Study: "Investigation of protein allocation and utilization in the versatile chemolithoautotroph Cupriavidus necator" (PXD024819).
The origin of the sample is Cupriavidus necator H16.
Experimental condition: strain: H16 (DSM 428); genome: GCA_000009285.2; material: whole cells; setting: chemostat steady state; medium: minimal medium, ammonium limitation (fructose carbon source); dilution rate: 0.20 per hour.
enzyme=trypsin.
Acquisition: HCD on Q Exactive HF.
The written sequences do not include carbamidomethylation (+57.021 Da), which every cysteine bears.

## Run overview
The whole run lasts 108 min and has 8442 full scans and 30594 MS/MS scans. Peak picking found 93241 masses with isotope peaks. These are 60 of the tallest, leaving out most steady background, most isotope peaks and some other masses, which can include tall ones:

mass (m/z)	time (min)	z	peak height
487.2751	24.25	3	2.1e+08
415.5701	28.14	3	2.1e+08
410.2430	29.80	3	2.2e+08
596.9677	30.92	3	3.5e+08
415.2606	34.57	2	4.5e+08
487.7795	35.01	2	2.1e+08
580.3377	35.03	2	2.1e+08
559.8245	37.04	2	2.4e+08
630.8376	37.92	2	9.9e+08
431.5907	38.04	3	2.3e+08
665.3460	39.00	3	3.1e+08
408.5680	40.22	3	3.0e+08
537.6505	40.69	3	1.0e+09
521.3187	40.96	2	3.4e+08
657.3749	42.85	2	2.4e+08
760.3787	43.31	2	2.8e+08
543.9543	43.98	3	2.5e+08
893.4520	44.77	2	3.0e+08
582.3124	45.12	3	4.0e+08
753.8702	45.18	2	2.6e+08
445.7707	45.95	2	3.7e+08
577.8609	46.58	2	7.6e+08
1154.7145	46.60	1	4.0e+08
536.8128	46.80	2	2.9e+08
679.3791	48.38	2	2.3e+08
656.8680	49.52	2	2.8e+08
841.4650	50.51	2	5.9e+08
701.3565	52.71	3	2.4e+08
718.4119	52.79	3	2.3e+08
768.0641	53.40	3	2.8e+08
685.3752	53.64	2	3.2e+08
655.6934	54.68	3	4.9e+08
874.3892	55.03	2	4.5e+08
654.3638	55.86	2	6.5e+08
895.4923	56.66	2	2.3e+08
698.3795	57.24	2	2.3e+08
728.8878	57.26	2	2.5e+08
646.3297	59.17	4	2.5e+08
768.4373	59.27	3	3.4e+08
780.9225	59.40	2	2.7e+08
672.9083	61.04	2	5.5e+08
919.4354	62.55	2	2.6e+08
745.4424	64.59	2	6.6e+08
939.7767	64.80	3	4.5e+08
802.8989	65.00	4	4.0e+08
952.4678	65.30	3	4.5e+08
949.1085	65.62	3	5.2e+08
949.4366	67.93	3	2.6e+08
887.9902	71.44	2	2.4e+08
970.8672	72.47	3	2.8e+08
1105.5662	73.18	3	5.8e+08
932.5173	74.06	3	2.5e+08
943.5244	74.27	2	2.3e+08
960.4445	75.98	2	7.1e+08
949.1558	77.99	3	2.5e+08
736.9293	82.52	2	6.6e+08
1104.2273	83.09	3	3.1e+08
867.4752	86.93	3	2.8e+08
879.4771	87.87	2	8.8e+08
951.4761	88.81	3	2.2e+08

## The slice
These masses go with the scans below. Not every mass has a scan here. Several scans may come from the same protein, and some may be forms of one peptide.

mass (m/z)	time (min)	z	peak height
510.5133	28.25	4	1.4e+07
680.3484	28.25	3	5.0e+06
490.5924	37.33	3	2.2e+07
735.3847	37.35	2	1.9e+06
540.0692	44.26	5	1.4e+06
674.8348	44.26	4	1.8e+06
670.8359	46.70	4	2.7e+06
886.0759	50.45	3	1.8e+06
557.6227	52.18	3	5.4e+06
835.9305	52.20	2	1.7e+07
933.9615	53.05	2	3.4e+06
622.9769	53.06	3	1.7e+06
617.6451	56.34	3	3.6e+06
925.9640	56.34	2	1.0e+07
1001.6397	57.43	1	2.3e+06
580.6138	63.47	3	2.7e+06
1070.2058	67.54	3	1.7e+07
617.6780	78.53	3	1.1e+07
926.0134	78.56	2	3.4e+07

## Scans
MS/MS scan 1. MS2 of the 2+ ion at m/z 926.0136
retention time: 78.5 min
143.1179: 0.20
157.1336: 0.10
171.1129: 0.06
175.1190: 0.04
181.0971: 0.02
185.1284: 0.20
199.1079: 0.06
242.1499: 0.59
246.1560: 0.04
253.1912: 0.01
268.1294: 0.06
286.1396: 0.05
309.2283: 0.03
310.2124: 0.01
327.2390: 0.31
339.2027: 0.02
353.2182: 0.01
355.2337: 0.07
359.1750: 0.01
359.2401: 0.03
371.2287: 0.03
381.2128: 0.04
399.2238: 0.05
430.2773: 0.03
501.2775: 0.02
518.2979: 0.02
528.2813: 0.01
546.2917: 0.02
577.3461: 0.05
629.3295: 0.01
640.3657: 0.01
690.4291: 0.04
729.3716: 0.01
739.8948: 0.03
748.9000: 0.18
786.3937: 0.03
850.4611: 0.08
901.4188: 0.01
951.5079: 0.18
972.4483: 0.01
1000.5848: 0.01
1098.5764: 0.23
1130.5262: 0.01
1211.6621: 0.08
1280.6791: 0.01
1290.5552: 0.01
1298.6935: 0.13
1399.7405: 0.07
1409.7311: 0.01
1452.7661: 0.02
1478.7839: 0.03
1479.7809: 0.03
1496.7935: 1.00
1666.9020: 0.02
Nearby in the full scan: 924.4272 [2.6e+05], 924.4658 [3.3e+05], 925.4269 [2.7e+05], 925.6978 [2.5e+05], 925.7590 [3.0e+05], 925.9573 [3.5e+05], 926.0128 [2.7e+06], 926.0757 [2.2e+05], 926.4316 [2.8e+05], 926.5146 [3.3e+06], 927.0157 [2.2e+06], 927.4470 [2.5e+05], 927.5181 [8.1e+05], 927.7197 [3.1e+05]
Peptide: ALGIPTSLFTCIFALAR - firm
Peak identities:
| m/z | ion |
|---|---|
| 175.12 | y1 |
| 246.16 | y2 |
| 359.24 | y3 |
| 430.28 | y4 |
| 577.35 | y5 |
| 690.43 | y6 |
| 850.46 | y7 |
| 951.51 | y8 |
| 1098.58 | y9 |
| 1211.66 | y10 |
| 1298.69 | y11 |
| 1399.74 | y12 |
| 1496.79 | y13 |
| 748.90 | y13 2+ |
| 1666.90 | y15 |
| 185.13 | b2 |
| 242.15 | b3 |
| 355.23 | b4 |
| 640.37 | b7 |
| 1280.68 | y11-H2O |
| 1478.78 | y13-H2O |
| 739.89 | y13-H2O 2+ |
| 157.13 | a2 |
| 327.24 | a4 |
| 143.12 | int(LG-CO) |
| 171.11 | int(LG) |
| 181.10 | int(PT-H2O) |
| 199.11 | int(PT) |
| 268.13 | int(PTS-H2O) |
| 286.14 | int(PTS) |
| 399.22 | int(IPTS) |
| 546.29 | int(PTSLF) |
| 1479.78 | y13-H2O isotope |

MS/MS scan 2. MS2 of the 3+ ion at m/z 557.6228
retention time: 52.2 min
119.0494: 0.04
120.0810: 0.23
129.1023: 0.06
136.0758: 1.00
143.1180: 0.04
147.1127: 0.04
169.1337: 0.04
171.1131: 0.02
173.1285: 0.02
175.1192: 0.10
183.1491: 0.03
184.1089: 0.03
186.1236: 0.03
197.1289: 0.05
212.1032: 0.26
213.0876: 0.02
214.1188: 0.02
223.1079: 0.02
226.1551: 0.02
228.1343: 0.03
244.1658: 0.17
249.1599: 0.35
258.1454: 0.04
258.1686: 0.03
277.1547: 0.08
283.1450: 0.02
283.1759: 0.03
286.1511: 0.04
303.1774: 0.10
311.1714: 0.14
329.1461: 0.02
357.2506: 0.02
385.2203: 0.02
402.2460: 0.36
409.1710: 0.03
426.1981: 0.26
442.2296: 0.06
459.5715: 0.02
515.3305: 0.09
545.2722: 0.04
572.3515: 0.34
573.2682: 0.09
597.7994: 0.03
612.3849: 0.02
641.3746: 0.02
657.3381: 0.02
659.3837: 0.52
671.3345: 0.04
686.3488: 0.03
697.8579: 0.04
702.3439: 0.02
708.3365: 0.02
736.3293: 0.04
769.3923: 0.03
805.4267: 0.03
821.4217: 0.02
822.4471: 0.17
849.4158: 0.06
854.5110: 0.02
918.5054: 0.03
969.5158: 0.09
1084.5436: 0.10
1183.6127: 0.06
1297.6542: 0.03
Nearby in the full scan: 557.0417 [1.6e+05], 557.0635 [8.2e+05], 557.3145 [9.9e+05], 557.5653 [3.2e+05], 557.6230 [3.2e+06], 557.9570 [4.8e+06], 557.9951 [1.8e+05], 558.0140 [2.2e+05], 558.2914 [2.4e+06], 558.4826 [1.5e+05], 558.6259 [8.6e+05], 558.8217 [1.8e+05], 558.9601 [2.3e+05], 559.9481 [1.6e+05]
Peptide: LYPNVDFYSGIVQR - firm
Peak identities:
| m/z | ion |
|---|---|
| 175.12 | y1 |
| 303.18 | y2 |
| 402.25 | y3 |
| 515.33 | y4 |
| 258.17 | y4 2+ |
| 572.35 | y5 |
| 659.38 | y6 |
| 822.45 | y7 |
| 969.52 | y8 |
| 1084.54 | y9 |
| 1183.61 | y10 |
| 1297.65 | y11 |
| 697.86 | y12 2+ |
| 277.15 | b2 |
| 702.34 | b6 |
| 849.42 | b7 |
| 286.15 | y2-NH3 |
| 385.22 | y3-NH3 |
| 641.37 | y6-H2O |
| 805.43 | y7-NH3 |
| 249.16 | a2 |
| 821.42 | a7 |
| 143.12 | int(GI-CO) |
| 171.11 | int(GI) |
| 184.11 | int(PN-CO) |
| 186.12 | int(NV-CO) |
| 212.10 | int(PN) |
| 214.12 | int(NV) |
| 228.13 | int(VQ) |
| 258.15 | int(SGI) |
| 311.17 | int(PNV) |
| 329.15 | int(NVD) |
| 426.20 | int(PNVD) |
| 573.27 | int(PNVDF) |
| 736.33 | int(PNVDFY) |
| 120.08 | imm. F |
| 136.08 | imm. Y |

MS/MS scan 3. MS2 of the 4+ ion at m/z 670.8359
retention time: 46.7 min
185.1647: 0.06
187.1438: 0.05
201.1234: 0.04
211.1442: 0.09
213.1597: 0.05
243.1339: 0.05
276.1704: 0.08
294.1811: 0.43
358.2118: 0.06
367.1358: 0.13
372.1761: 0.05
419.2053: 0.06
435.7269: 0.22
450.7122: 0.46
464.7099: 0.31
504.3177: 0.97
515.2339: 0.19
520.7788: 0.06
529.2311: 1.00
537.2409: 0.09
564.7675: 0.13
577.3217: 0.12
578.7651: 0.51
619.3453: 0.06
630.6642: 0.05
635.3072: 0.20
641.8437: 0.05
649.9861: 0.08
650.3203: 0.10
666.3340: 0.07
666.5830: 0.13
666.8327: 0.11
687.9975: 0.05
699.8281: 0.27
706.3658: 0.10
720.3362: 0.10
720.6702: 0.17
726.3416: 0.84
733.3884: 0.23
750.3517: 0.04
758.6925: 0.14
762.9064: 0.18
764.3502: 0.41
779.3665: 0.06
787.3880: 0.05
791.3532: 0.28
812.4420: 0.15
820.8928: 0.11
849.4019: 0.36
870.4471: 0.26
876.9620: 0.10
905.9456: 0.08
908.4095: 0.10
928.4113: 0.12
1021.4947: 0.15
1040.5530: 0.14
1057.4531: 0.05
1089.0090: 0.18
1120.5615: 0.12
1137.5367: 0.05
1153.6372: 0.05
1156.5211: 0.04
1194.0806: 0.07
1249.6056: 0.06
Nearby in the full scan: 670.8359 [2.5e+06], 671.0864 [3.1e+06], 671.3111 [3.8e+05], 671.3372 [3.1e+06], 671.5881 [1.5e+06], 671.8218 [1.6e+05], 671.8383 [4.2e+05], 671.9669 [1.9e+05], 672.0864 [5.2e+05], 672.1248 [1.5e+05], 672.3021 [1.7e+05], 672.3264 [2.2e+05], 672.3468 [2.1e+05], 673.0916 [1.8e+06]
Peptide: LMRETCHEVLEELGLHNDPLFK - firm
Peak identities:
| m/z | ion |
|---|---|
| 294.18 | y2 |
| 504.32 | y4 |
| 619.35 | y5 |
| 733.39 | y6 |
| 870.45 | y7 |
| 435.73 | y7 2+ |
| 1040.55 | y9 |
| 520.78 | y9 2+ |
| 1153.64 | y10 |
| 577.32 | y10 2+ |
| 641.84 | y11 2+ |
| 706.37 | y12 2+ |
| 762.91 | y13 2+ |
| 812.44 | y14 2+ |
| 876.96 | y15 2+ |
| 630.66 | y16 3+ |
| 791.35 | b6 |
| 928.41 | b7 |
| 464.71 | b7 2+ |
| 1057.45 | b8 |
| 529.23 | b8 2+ |
| 1156.52 | b9 |
| 578.77 | b9 2+ |
| 635.31 | b10 2+ |
| 699.83 | b11 2+ |
| 764.35 | b12 2+ |
| 820.89 | b13 2+ |
| 849.40 | b14 2+ |
| 905.95 | b15 2+ |
| 649.99 | b16 3+ |
| 688.00 | b17 3+ |
| 1089.01 | b18 2+ |
| 726.34 | b18 3+ |
| 1137.54 | b19 2+ |
| 758.69 | b19 3+ |
| 1194.08 | b20 2+ |
| 276.17 | y2-H2O |
| 666.33 | p-H2O 4+ |
| 666.58 | p-NH3 4+ |
| 185.16 | int(VL-CO) |
| 211.14 | int(PL) |
| 213.16 | int(VL) |
| 243.13 | int(LE) |
| 358.21 | int(PLF) |
| 367.14 | int(HND) |
| 372.18 | int(LEE) |
| 650.32 | b16 3+ isotope |
| 666.83 | p-NH3 4+ isotope |

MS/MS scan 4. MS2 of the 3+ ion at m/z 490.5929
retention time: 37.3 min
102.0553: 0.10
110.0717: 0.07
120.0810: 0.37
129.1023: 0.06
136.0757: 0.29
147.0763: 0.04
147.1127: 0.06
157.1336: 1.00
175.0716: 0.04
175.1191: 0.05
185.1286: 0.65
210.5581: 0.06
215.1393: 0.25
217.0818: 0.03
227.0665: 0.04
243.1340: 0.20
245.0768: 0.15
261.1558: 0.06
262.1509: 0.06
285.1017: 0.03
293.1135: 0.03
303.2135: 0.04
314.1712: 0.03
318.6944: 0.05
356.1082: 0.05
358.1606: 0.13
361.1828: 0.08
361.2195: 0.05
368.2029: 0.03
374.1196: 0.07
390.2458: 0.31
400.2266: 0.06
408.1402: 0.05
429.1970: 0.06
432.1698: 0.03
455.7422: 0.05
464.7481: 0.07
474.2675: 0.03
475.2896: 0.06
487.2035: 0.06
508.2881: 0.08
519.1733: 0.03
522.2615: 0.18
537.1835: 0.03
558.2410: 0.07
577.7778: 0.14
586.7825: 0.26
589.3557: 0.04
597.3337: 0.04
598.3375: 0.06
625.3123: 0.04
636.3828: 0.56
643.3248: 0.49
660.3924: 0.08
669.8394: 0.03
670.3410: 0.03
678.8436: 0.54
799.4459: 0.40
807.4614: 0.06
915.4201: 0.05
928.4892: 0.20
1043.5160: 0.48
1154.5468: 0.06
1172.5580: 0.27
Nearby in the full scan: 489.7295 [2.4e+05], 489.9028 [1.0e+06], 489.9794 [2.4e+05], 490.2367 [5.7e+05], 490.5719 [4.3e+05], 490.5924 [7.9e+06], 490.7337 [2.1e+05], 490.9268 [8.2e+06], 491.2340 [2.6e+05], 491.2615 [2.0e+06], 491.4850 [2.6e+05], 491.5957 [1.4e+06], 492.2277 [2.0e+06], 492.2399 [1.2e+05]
Peptide: IALEDEYFVSRK - firm
Peak identities:
| m/z | ion |
|---|---|
| 147.11 | y1 |
| 303.21 | y2 |
| 390.25 | y3 |
| 636.38 | y5 |
| 318.69 | y5 2+ |
| 799.45 | y6 |
| 400.23 | y6 2+ |
| 928.49 | y7 |
| 464.75 | y7 2+ |
| 1043.52 | y8 |
| 522.26 | y8 2+ |
| 1172.56 | y9 |
| 586.78 | y9 2+ |
| 643.32 | y10 2+ |
| 678.84 | y11 2+ |
| 185.13 | b2 |
| 129.10 | y1-H2O |
| 455.74 | y7-H2O 2+ |
| 1154.55 | y9-H2O |
| 577.78 | y9-H2O 2+ |
| 669.84 | y11-H2O 2+ |
| 157.13 | a2 |
| 215.14 | int(LE-CO) |
| 217.08 | int(ED-CO) |
| 227.07 | int(ED-H2O) |
| 243.13 | int(LE) |
| 245.08 | int(ED) |
| 293.11 | int(EY) |
| 314.17 | int(ALE) |
| 356.11 | int(EDE-H2O) |
| 358.16 | int(LED) |
| 374.12 | int(EDE) |
| 408.14 | int(DEY) |
| 429.20 | int(ALED) |
| 487.20 | int(LEDE) |
| 537.18 | int(EDEY) |
| 102.06 | imm. E |
| 120.08 | imm. F |
| 136.08 | imm. Y |
| 670.34 | y11-H2O 2+ isotope |

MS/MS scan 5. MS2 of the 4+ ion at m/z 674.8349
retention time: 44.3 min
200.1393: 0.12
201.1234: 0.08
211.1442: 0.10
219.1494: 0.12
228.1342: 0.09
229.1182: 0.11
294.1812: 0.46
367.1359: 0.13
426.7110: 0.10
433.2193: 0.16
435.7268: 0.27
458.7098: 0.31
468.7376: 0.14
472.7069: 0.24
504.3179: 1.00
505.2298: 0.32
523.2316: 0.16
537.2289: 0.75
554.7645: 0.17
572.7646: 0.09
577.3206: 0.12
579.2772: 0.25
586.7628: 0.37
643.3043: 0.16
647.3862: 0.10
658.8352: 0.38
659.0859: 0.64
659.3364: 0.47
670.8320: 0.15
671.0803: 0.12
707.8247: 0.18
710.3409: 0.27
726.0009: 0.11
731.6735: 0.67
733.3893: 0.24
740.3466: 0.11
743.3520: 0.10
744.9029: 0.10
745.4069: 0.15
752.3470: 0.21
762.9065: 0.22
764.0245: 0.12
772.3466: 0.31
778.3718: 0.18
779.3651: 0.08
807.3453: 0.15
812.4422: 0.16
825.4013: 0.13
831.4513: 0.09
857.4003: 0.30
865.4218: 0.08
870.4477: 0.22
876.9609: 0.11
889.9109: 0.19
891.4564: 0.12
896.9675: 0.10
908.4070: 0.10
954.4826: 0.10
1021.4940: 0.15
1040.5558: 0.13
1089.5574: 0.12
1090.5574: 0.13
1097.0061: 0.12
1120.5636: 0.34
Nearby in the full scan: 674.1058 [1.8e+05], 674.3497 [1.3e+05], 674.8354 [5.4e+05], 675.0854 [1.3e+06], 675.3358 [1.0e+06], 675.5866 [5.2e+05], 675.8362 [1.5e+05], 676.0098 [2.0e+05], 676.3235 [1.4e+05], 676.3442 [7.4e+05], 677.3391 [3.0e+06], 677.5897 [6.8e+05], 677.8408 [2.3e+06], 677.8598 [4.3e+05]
Relative to scan 3, this peptide measures about 16.00 Da heavier. The peaks in common include that scan's y6, y7, y7 2+, y9, y10 2+, y13 2+, y14 2+ and y15 2+. Moved by the same mass, divided by the ion's charge: that scan's b6 to 807.35, b7 2+ to 472.71, b8 2+ to 537.23, b9 2+ to 586.76, b10 2+ to 643.30.
Peptide: LM[Oxidation]RETCHEVLEELGLHNDPLFK - firm
Peak identities:
| m/z | ion |
|---|---|
| 294.18 | y2 |
| 504.32 | y4 |
| 733.39 | y6 |
| 870.45 | y7 |
| 435.73 | y7 2+ |
| 1040.56 | y9 |
| 577.32 | y10 2+ |
| 762.91 | y13 2+ |
| 812.44 | y14 2+ |
| 876.96 | y15 2+ |
| 807.35 | b6 |
| 472.71 | b7 2+ |
| 537.23 | b8 2+ |
| 586.76 | b9 2+ |
| 643.30 | b10 2+ |
| 707.82 | b11 2+ |
| 772.35 | b12 2+ |
| 857.40 | b14 2+ |
| 1097.01 | b18 2+ |
| 731.67 | b18 3+ |
| 764.02 | b19 3+ |
| 743.35 | b6-CH4SO |
| 658.84 | p-CH4SO 4+ |
| 201.12 | int(EV-CO) |
| 211.14 | int(PL) |
| 229.12 | int(EV) |
| 367.14 | int(HND) |
| 659.09 | p-CH4SO 4+ isotope |
| 659.34 | p-CH4SO 4+ 2nd isotope |

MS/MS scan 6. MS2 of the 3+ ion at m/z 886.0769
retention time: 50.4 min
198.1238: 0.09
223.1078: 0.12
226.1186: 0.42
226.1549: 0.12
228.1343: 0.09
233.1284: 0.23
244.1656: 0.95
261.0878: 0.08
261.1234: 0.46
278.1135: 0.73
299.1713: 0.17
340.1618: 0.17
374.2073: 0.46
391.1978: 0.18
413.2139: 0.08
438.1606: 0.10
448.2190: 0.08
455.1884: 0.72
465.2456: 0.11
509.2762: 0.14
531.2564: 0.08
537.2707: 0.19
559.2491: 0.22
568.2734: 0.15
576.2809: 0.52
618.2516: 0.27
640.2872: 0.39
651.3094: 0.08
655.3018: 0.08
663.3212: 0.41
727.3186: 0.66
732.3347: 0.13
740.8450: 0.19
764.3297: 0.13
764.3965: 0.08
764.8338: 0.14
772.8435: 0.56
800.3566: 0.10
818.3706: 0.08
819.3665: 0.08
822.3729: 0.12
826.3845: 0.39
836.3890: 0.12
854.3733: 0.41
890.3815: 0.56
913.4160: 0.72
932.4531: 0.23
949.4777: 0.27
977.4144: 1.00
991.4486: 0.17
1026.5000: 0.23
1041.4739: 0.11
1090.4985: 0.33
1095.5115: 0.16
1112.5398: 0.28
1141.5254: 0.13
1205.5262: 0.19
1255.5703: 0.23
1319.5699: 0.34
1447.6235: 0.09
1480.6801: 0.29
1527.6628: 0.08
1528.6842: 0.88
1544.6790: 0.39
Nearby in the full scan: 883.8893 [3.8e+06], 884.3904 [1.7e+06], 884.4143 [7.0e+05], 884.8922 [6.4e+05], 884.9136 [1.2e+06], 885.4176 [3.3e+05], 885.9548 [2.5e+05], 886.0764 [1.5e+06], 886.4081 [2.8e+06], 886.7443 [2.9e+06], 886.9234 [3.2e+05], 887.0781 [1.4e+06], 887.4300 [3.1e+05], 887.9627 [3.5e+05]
Peptide: YNIGQPYIYPQNDLSYSGNFM[Oxidation]R - firm
Peak identities:
| m/z | ion |
|---|---|
| 640.29 | y5 |
| 727.32 | y6 |
| 890.38 | y7 |
| 977.41 | y8 |
| 1090.50 | y9 |
| 1205.53 | y10 |
| 1319.57 | y11 |
| 1447.62 | y12 |
| 1544.68 | y13 |
| 772.84 | y13 2+ |
| 854.37 | y14 2+ |
| 278.11 | b2 |
| 391.20 | b3 |
| 448.22 | b4 |
| 576.28 | b5 |
| 836.39 | b7 |
| 949.48 | b8 |
| 1112.54 | b9 |
| 663.32 | y6-CH4SO |
| 826.38 | y7-CH4SO |
| 913.42 | y8-CH4SO |
| 1026.50 | y9-CH4SO |
| 1141.53 | y10-CH4SO |
| 1255.57 | y11-CH4SO |
| 1480.68 | y13-CH4SO |
| 1527.66 | y13-NH3 |
| 740.85 | y13-CH4SO 2+ |
| 764.33 | y13-NH3 2+ |
| 822.37 | y14-CH4SO 2+ |
| 261.09 | b2-NH3 |
| 559.25 | b5-NH3 |
| 819.37 | b7-NH3 |
| 932.45 | b8-NH3 |
| 1095.51 | b9-NH3 |
| 198.12 | int(QP-CO) |
| 226.12 | int(QP) |
| 228.13 | int(NI) |
| 233.13 | int(PY-CO) |
| 261.12 | int(PY) |
| 299.17 | int(IGQ) |
| 340.16 | int(PQN) |
| 374.21 | int(PYI) |
| 413.21 | int(NIGQ) |
| 455.19 | int(PQND) |
| 537.27 | int(PYIY) |
| 568.27 | int(PQNDL) |
| 655.30 | int(PQNDLS) |
| 764.83 | y13-NH3 2+ isotope |

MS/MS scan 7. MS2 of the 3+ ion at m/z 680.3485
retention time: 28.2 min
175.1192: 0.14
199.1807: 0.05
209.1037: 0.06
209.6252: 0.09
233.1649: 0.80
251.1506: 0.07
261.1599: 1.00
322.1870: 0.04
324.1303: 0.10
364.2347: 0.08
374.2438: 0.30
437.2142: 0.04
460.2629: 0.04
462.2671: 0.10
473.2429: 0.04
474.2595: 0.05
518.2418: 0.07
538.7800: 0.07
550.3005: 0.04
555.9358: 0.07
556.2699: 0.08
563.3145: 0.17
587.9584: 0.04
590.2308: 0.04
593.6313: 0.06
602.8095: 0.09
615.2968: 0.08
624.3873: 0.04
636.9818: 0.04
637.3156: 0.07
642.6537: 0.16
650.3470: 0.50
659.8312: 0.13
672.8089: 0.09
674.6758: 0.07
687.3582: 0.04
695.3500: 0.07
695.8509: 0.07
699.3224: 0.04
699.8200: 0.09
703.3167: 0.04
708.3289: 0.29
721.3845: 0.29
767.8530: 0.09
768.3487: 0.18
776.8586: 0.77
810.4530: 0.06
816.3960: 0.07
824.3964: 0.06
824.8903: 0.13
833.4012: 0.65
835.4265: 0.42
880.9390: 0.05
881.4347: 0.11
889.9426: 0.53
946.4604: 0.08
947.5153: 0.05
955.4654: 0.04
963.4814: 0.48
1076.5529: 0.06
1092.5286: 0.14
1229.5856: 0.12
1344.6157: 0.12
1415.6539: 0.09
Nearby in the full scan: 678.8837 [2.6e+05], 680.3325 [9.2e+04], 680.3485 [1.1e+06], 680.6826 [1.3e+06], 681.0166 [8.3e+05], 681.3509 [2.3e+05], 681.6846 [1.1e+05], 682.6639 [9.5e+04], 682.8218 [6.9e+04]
Peptide: IFILHADHEQNASTSTVR - firm
Peak identities:
| m/z | ion |
|---|---|
| 175.12 | y1 |
| 462.27 | y4 |
| 563.31 | y5 |
| 650.35 | y6 |
| 721.38 | y7 |
| 835.43 | y8 |
| 963.48 | y9 |
| 1092.53 | y10 |
| 1229.59 | y11 |
| 615.30 | y11 2+ |
| 1344.62 | y12 |
| 672.81 | y12 2+ |
| 1415.65 | y13 |
| 708.33 | y13 2+ |
| 776.86 | y14 2+ |
| 833.40 | y15 2+ |
| 555.94 | y15 3+ |
| 889.94 | y16 2+ |
| 593.63 | y16 3+ |
| 642.65 | y17 3+ |
| 261.16 | b2 |
| 374.24 | b3 |
| 624.39 | b5 |
| 810.45 | b7 |
| 947.52 | b8 |
| 474.26 | b8 2+ |
| 1076.55 | b9 |
| 538.78 | b9 2+ |
| 602.81 | b10 2+ |
| 659.83 | b11 2+ |
| 695.35 | b12 2+ |
| 946.46 | y9-NH3 |
| 473.24 | y9-H2O 2+ |
| 699.32 | y13-H2O 2+ |
| 699.82 | y13-NH3 2+ |
| 767.85 | y14-H2O 2+ |
| 768.35 | y14-NH3 2+ |
| 824.89 | y15-NH3 2+ |
| 880.94 | y16-H2O 2+ |
| 881.43 | y16-NH3 2+ |
| 824.40 | b15-NH3 2+ |
| 233.16 | a2 |
| 674.68 | p-NH3 3+ |
| 209.10 | int(HA) |
| 251.15 | int(LH) |
| 322.19 | int(LHA) |
| 324.13 | int(HAD) |
| 364.23 | int(ILH) |
| 437.21 | int(LHAD) |
| 556.27 | y15 3+ isotope |
| 695.85 | b12 2+ isotope |

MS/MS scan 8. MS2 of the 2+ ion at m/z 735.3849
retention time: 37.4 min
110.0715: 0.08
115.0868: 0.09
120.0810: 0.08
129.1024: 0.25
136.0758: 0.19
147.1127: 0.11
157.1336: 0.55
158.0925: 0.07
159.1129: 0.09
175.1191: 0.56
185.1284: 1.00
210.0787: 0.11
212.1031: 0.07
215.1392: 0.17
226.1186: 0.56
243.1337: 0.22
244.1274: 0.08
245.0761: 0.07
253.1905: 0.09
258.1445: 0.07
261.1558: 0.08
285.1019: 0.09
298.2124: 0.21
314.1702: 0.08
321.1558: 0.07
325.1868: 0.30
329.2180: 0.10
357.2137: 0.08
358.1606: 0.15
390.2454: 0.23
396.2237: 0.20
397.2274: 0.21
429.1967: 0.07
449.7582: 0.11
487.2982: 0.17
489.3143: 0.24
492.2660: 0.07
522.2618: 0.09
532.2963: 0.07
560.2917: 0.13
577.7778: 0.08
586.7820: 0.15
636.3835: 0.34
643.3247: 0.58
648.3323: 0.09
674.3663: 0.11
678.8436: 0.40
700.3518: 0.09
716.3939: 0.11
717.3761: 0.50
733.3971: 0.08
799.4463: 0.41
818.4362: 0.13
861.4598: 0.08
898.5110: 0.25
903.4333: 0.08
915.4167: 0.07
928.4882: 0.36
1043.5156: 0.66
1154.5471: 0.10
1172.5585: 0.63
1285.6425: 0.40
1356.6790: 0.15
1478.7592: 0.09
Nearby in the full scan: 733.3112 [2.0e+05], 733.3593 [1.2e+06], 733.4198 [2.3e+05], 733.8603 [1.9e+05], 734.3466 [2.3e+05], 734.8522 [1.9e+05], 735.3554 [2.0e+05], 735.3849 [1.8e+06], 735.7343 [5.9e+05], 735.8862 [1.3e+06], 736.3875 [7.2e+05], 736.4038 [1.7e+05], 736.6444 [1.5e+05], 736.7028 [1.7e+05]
The same neutral mass as scan 4, in a different charge state and at about the same time. Shared peaks include that scan's y6, y7, y8, y8 2+, y9, y9 2+, y10 2+ and y11 2+.
Peptide: IALEDEYFVSRK - firm
Peak identities:
| m/z | ion |
|---|---|
| 147.11 | y1 |
| 390.25 | y3 |
| 489.31 | y4 |
| 636.38 | y5 |
| 799.45 | y6 |
| 928.49 | y7 |
| 1043.52 | y8 |
| 522.26 | y8 2+ |
| 1172.56 | y9 |
| 586.78 | y9 2+ |
| 1285.64 | y10 |
| 643.32 | y10 2+ |
| 1356.68 | y11 |
| 678.84 | y11 2+ |
| 185.13 | b2 |
| 298.21 | b3 |
| 129.10 | y1-H2O |
| 1154.55 | y9-H2O |
| 577.78 | y9-H2O 2+ |
| 157.13 | a2 |
| 215.14 | int(LE-CO) |
| 243.13 | int(LE) |
| 245.08 | int(ED) |
| 314.17 | int(ALE) |
| 358.16 | int(LED) |
| 429.20 | int(ALED) |
| 120.08 | imm. F |
| 136.08 | imm. Y |

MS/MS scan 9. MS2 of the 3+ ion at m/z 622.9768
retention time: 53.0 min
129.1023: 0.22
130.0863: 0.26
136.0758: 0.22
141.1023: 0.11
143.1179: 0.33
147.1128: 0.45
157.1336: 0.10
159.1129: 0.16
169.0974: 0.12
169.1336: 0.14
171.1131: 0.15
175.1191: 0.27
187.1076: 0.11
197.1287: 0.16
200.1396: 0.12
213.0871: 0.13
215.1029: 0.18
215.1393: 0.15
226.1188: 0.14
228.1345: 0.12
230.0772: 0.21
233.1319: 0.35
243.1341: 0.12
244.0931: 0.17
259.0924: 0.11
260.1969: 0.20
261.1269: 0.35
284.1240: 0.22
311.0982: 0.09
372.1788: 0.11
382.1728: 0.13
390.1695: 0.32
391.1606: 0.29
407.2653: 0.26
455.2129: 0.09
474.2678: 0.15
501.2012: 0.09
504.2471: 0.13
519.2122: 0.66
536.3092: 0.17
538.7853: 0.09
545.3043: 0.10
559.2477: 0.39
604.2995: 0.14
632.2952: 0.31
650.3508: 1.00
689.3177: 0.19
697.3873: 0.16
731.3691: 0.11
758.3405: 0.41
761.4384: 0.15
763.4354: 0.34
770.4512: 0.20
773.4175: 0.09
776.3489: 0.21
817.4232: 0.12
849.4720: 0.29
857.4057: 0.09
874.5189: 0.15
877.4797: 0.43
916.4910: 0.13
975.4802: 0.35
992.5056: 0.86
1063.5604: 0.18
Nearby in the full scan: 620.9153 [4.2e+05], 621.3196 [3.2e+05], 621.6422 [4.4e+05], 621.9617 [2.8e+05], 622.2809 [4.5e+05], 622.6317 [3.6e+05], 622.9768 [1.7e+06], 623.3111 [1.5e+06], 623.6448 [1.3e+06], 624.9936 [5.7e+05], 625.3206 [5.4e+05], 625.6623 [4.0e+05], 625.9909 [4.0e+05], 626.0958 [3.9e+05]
Peptide: M[Oxidation]LEEIGSVDNINEFIK - firm
Peak identities:
| m/z | ion |
|---|---|
| 147.11 | y1 |
| 260.20 | y2 |
| 407.27 | y3 |
| 536.31 | y4 |
| 650.35 | y5 |
| 763.44 | y6 |
| 877.48 | y7 |
| 992.51 | y8 |
| 261.13 | b2 |
| 390.17 | b3 |
| 519.21 | b4 |
| 632.30 | b5 |
| 689.32 | b6 |
| 776.35 | b7 |
| 129.10 | y1-H2O |
| 130.09 | y1-NH3 |
| 975.48 | y8-NH3 |
| 197.13 | b2-CH4SO |
| 455.21 | b4-CH4SO |
| 501.20 | b4-H2O |
| 758.34 | b7-H2O |
| 857.41 | b8-H2O |
| 233.13 | a2 |
| 604.30 | a5 |
| 143.12 | int(IG-CO) |
| 159.11 | int(SV-CO) |
| 169.10 | int(SV-H2O) |
| 171.11 | int(IG) |
| 187.11 | int(SV) |
| 200.14 | int(NI-CO) |
| 215.10 | int(VD) |
| 215.14 | int(LE-CO) |
| 228.13 | int(NI) |
| 230.08 | int(DN) |
| 243.13 | int(LE) |
| 244.09 | int(NE) |
| 259.09 | int(EE) |
| 372.18 | int(LEE) |
| 391.16 | int(NEF) |
| 504.25 | int(INEF) |

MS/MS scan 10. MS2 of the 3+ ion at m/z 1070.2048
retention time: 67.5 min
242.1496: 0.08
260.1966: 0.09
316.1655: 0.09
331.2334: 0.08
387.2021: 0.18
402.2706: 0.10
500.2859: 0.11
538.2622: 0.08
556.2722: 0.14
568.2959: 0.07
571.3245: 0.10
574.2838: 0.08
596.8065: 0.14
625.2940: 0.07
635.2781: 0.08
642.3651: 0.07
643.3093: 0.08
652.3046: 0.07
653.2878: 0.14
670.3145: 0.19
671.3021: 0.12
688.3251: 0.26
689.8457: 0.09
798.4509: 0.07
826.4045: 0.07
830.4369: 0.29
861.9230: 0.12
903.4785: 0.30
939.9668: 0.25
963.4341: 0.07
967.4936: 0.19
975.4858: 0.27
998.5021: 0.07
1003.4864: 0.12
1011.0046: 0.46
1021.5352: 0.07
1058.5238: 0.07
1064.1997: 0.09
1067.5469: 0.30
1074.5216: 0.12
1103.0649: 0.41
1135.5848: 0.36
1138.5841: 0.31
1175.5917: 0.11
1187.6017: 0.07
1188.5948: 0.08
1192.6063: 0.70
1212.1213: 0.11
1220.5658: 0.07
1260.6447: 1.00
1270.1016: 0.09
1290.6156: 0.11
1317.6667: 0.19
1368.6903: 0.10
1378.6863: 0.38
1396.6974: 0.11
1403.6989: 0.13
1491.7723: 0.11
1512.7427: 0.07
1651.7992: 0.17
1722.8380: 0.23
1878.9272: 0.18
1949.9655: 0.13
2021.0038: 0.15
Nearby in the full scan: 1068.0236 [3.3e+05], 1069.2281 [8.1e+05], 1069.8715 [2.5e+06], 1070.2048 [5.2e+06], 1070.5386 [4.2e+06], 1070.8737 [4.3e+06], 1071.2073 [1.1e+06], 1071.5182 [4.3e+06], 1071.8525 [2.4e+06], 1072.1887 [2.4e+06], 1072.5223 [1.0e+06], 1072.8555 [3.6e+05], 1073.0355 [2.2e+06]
Peptide: LAGSSGTNPFAAIAAGVACLWGPAHGGANEAALK at M+1 - firm
Peak identities:
| m/z | ion |
|---|---|
| 260.20 | y2 |
| 331.23 | y3 |
| 402.27 | y4 |
| 830.44 | y9 |
| 967.49 | y10 |
| 1135.58 | y12 |
| 568.30 | y12 2+ |
| 1192.61 | y13 |
| 596.81 | y13 2+ |
| 1378.69 | y14 |
| 689.85 | y14 2+ |
| 1491.77 | y15 |
| 1651.80 | y16 |
| 826.40 | y16 2+ |
| 1722.84 | y17 |
| 861.92 | y17 2+ |
| 1878.93 | y19 |
| 939.97 | y19 2+ |
| 1949.97 | y20 |
| 975.49 | y20 2+ |
| 2021.00 | y21 |
| 1011.00 | y21 2+ |
| 1067.55 | y22 2+ |
| 1103.06 | y23 2+ |
| 1138.58 | y24 2+ |
| 1212.12 | y25 2+ |
| 1260.64 | y26 2+ |
| 1317.67 | y27 2+ |
| 1396.70 | y29 2+ |
| 242.15 | b3 |
| 574.28 | b7 |
| 688.33 | b8 |
| 1003.49 | b11 |
| 1074.52 | b12 |
| 1187.60 | b13 |
| 556.27 | b7-H2O |
| 670.31 | b8-H2O |
| 671.30 | b8-NH3 |
| 1368.69 | b16-H2O |
| 1064.20 | p-NH3 3+ |
| 316.17 | int(PFA) |
| 387.20 | int(PFAA) |
| 500.29 | int(PFAAI) |
| 571.32 | int(PFAAIA) |
| 1188.59 | b13 isotope |

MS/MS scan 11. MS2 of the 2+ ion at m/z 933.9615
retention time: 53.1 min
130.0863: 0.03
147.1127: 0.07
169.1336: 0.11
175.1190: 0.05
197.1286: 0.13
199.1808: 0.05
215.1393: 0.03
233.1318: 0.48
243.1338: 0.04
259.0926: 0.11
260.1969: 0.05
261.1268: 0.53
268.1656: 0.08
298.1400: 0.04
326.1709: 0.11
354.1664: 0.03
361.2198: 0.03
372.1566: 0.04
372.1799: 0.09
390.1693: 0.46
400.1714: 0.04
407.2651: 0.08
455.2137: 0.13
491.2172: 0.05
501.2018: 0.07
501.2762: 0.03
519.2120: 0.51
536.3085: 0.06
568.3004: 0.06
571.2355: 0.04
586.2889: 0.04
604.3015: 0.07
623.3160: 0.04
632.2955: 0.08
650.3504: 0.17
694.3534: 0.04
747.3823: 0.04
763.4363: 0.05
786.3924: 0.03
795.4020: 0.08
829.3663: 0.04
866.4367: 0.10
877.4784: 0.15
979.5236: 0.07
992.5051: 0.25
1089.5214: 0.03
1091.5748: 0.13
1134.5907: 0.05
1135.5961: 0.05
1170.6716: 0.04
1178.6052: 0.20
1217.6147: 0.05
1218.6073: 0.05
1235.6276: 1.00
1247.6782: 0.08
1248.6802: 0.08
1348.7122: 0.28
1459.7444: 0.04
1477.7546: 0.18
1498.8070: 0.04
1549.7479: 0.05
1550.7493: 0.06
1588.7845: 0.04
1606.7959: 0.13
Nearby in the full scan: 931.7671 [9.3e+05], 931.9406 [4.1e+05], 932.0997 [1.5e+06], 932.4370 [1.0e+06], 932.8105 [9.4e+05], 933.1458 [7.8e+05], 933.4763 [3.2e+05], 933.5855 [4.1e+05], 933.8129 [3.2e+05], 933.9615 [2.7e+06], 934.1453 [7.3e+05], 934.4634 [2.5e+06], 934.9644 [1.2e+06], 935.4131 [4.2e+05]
Same neutral mass as scan 9, in a different charge state and at about the same time. Shared peaks include scan 9's y1, y2, y3, y4, y5, y6, y7 and y8.
Peptide: M[Oxidation]LEEIGSVDNINEFIK - firm
Peak identities:
| m/z | ion |
|---|---|
| 147.11 | y1 |
| 260.20 | y2 |
| 407.27 | y3 |
| 536.31 | y4 |
| 650.35 | y5 |
| 763.44 | y6 |
| 877.48 | y7 |
| 992.51 | y8 |
| 1091.57 | y9 |
| 1178.61 | y10 |
| 1235.63 | y11 |
| 1348.71 | y12 |
| 1477.75 | y13 |
| 1606.80 | y14 |
| 261.13 | b2 |
| 390.17 | b3 |
| 519.21 | b4 |
| 632.30 | b5 |
| 130.09 | y1-NH3 |
| 1217.61 | y11-H2O |
| 1218.61 | y11-NH3 |
| 1459.74 | y13-H2O |
| 1588.78 | y14-H2O |
| 197.13 | b2-CH4SO |
| 326.17 | b3-CH4SO |
| 372.16 | b3-H2O |
| 455.21 | b4-CH4SO |
| 501.20 | b4-H2O |
| 568.30 | b5-CH4SO |
| 233.13 | a2 |
| 491.22 | a4 |
| 604.30 | a5 |
| 215.14 | int(LE-CO) |
| 243.13 | int(LE) |
| 259.09 | int(EE) |

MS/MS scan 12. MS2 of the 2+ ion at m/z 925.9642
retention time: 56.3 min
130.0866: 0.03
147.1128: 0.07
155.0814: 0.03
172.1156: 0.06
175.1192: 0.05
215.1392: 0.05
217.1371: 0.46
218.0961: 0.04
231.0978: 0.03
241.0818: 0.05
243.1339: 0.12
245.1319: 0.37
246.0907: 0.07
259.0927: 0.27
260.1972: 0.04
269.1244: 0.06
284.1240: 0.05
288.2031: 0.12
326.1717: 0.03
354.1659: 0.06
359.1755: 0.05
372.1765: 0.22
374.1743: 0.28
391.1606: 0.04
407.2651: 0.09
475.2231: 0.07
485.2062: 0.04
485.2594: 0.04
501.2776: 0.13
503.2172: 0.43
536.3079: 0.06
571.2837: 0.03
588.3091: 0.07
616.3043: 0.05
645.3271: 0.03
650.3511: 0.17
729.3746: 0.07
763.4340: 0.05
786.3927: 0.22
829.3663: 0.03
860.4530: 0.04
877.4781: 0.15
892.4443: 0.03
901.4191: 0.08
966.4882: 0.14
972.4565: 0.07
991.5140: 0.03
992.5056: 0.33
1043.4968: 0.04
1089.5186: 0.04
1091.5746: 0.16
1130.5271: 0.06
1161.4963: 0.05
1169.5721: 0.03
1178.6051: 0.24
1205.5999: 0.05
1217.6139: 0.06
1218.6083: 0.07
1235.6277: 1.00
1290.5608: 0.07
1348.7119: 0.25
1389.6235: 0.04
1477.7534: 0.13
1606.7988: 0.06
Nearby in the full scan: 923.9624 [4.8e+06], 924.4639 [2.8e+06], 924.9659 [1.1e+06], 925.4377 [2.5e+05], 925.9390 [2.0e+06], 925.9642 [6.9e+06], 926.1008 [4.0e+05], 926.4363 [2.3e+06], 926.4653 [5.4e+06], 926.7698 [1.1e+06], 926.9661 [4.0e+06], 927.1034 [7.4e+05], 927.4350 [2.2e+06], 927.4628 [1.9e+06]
Against scan 11, the neutral mass is about 15.99 Da lighter. The peaks in common include that scan's y7, y8, y9, y10, y11, y12, y13 and y14. Shifted by that mass: scan 11's b2 to 245.13, b3 to 374.17, b4 to 503.22, b5 to 616.30.
Peptide: MLEEIGSVDNINEFIK - firm
Peak identities:
| m/z | ion |
|---|---|
| 147.11 | y1 |
| 260.20 | y2 |
| 407.27 | y3 |
| 536.31 | y4 |
| 650.35 | y5 |
| 763.43 | y6 |
| 877.48 | y7 |
| 992.51 | y8 |
| 1091.57 | y9 |
| 1178.61 | y10 |
| 1235.63 | y11 |
| 1348.71 | y12 |
| 1477.75 | y13 |
| 1606.80 | y14 |
| 245.13 | b2 |
| 374.17 | b3 |
| 503.22 | b4 |
| 616.30 | b5 |
| 130.09 | y1-NH3 |
| 1217.61 | y11-H2O |
| 1218.61 | y11-NH3 |
| 485.21 | b4-H2O |
| 217.14 | a2 |
| 475.22 | a4 |
| 588.31 | a5 |
| 215.14 | int(LE-CO) |
| 231.10 | int(EE-CO) |
| 241.08 | int(EE-H2O) |
| 243.13 | int(LE) |
| 259.09 | int(EE) |
| 354.17 | int(LEE-H2O) |
| 372.18 | int(LEE) |
| 391.16 | int(NEF) |
| 485.26 | int(LEEI) |

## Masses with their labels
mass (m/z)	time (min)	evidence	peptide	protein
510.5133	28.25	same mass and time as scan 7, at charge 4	IFILHADHEQNASTSTVR	cisY
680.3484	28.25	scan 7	IFILHADHEQNASTSTVR	cisY
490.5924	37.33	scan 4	IALEDEYFVSRK	cisY
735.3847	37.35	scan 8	IALEDEYFVSRK	cisY
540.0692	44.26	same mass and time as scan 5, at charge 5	LM[Oxidation]RETCHEVLEELGLHNDPLFK	cisY
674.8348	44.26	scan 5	LM[Oxidation]RETCHEVLEELGLHNDPLFK	cisY
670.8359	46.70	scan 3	LMRETCHEVLEELGLHNDPLFK	cisY
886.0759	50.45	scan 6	YNIGQPYIYPQNDLSYSGNFM[Oxidation]R	cisY
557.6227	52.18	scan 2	LYPNVDFYSGIVQR	cisY
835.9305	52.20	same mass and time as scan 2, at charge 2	LYPNVDFYSGIVQR	cisY
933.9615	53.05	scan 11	M[Oxidation]LEEIGSVDNINEFIK	cisY
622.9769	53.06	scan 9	M[Oxidation]LEEIGSVDNINEFIK	cisY
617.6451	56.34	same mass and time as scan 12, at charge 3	MLEEIGSVDNINEFIK	cisY
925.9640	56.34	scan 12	MLEEIGSVDNINEFIK	cisY
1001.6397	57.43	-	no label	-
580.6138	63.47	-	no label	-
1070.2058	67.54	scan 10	LAGSSGTNPFAAIAAGVACLWGPAHGGANEAALK at M+1	cisY
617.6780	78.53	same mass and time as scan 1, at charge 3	ALGIPTSLFTCIFALAR	cisY
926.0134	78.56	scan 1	ALGIPTSLFTCIFALAR	cisY

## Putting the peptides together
- Scans 1, 2, 3, 4, 5, 6, 7, 8, 9, 10, 11 and 12: 8 peptides of Citrate synthase (cisY, Q0K8G2). These scans cover residues 183-204, 227-294, 322-343 and 351-393 of its 433 residues.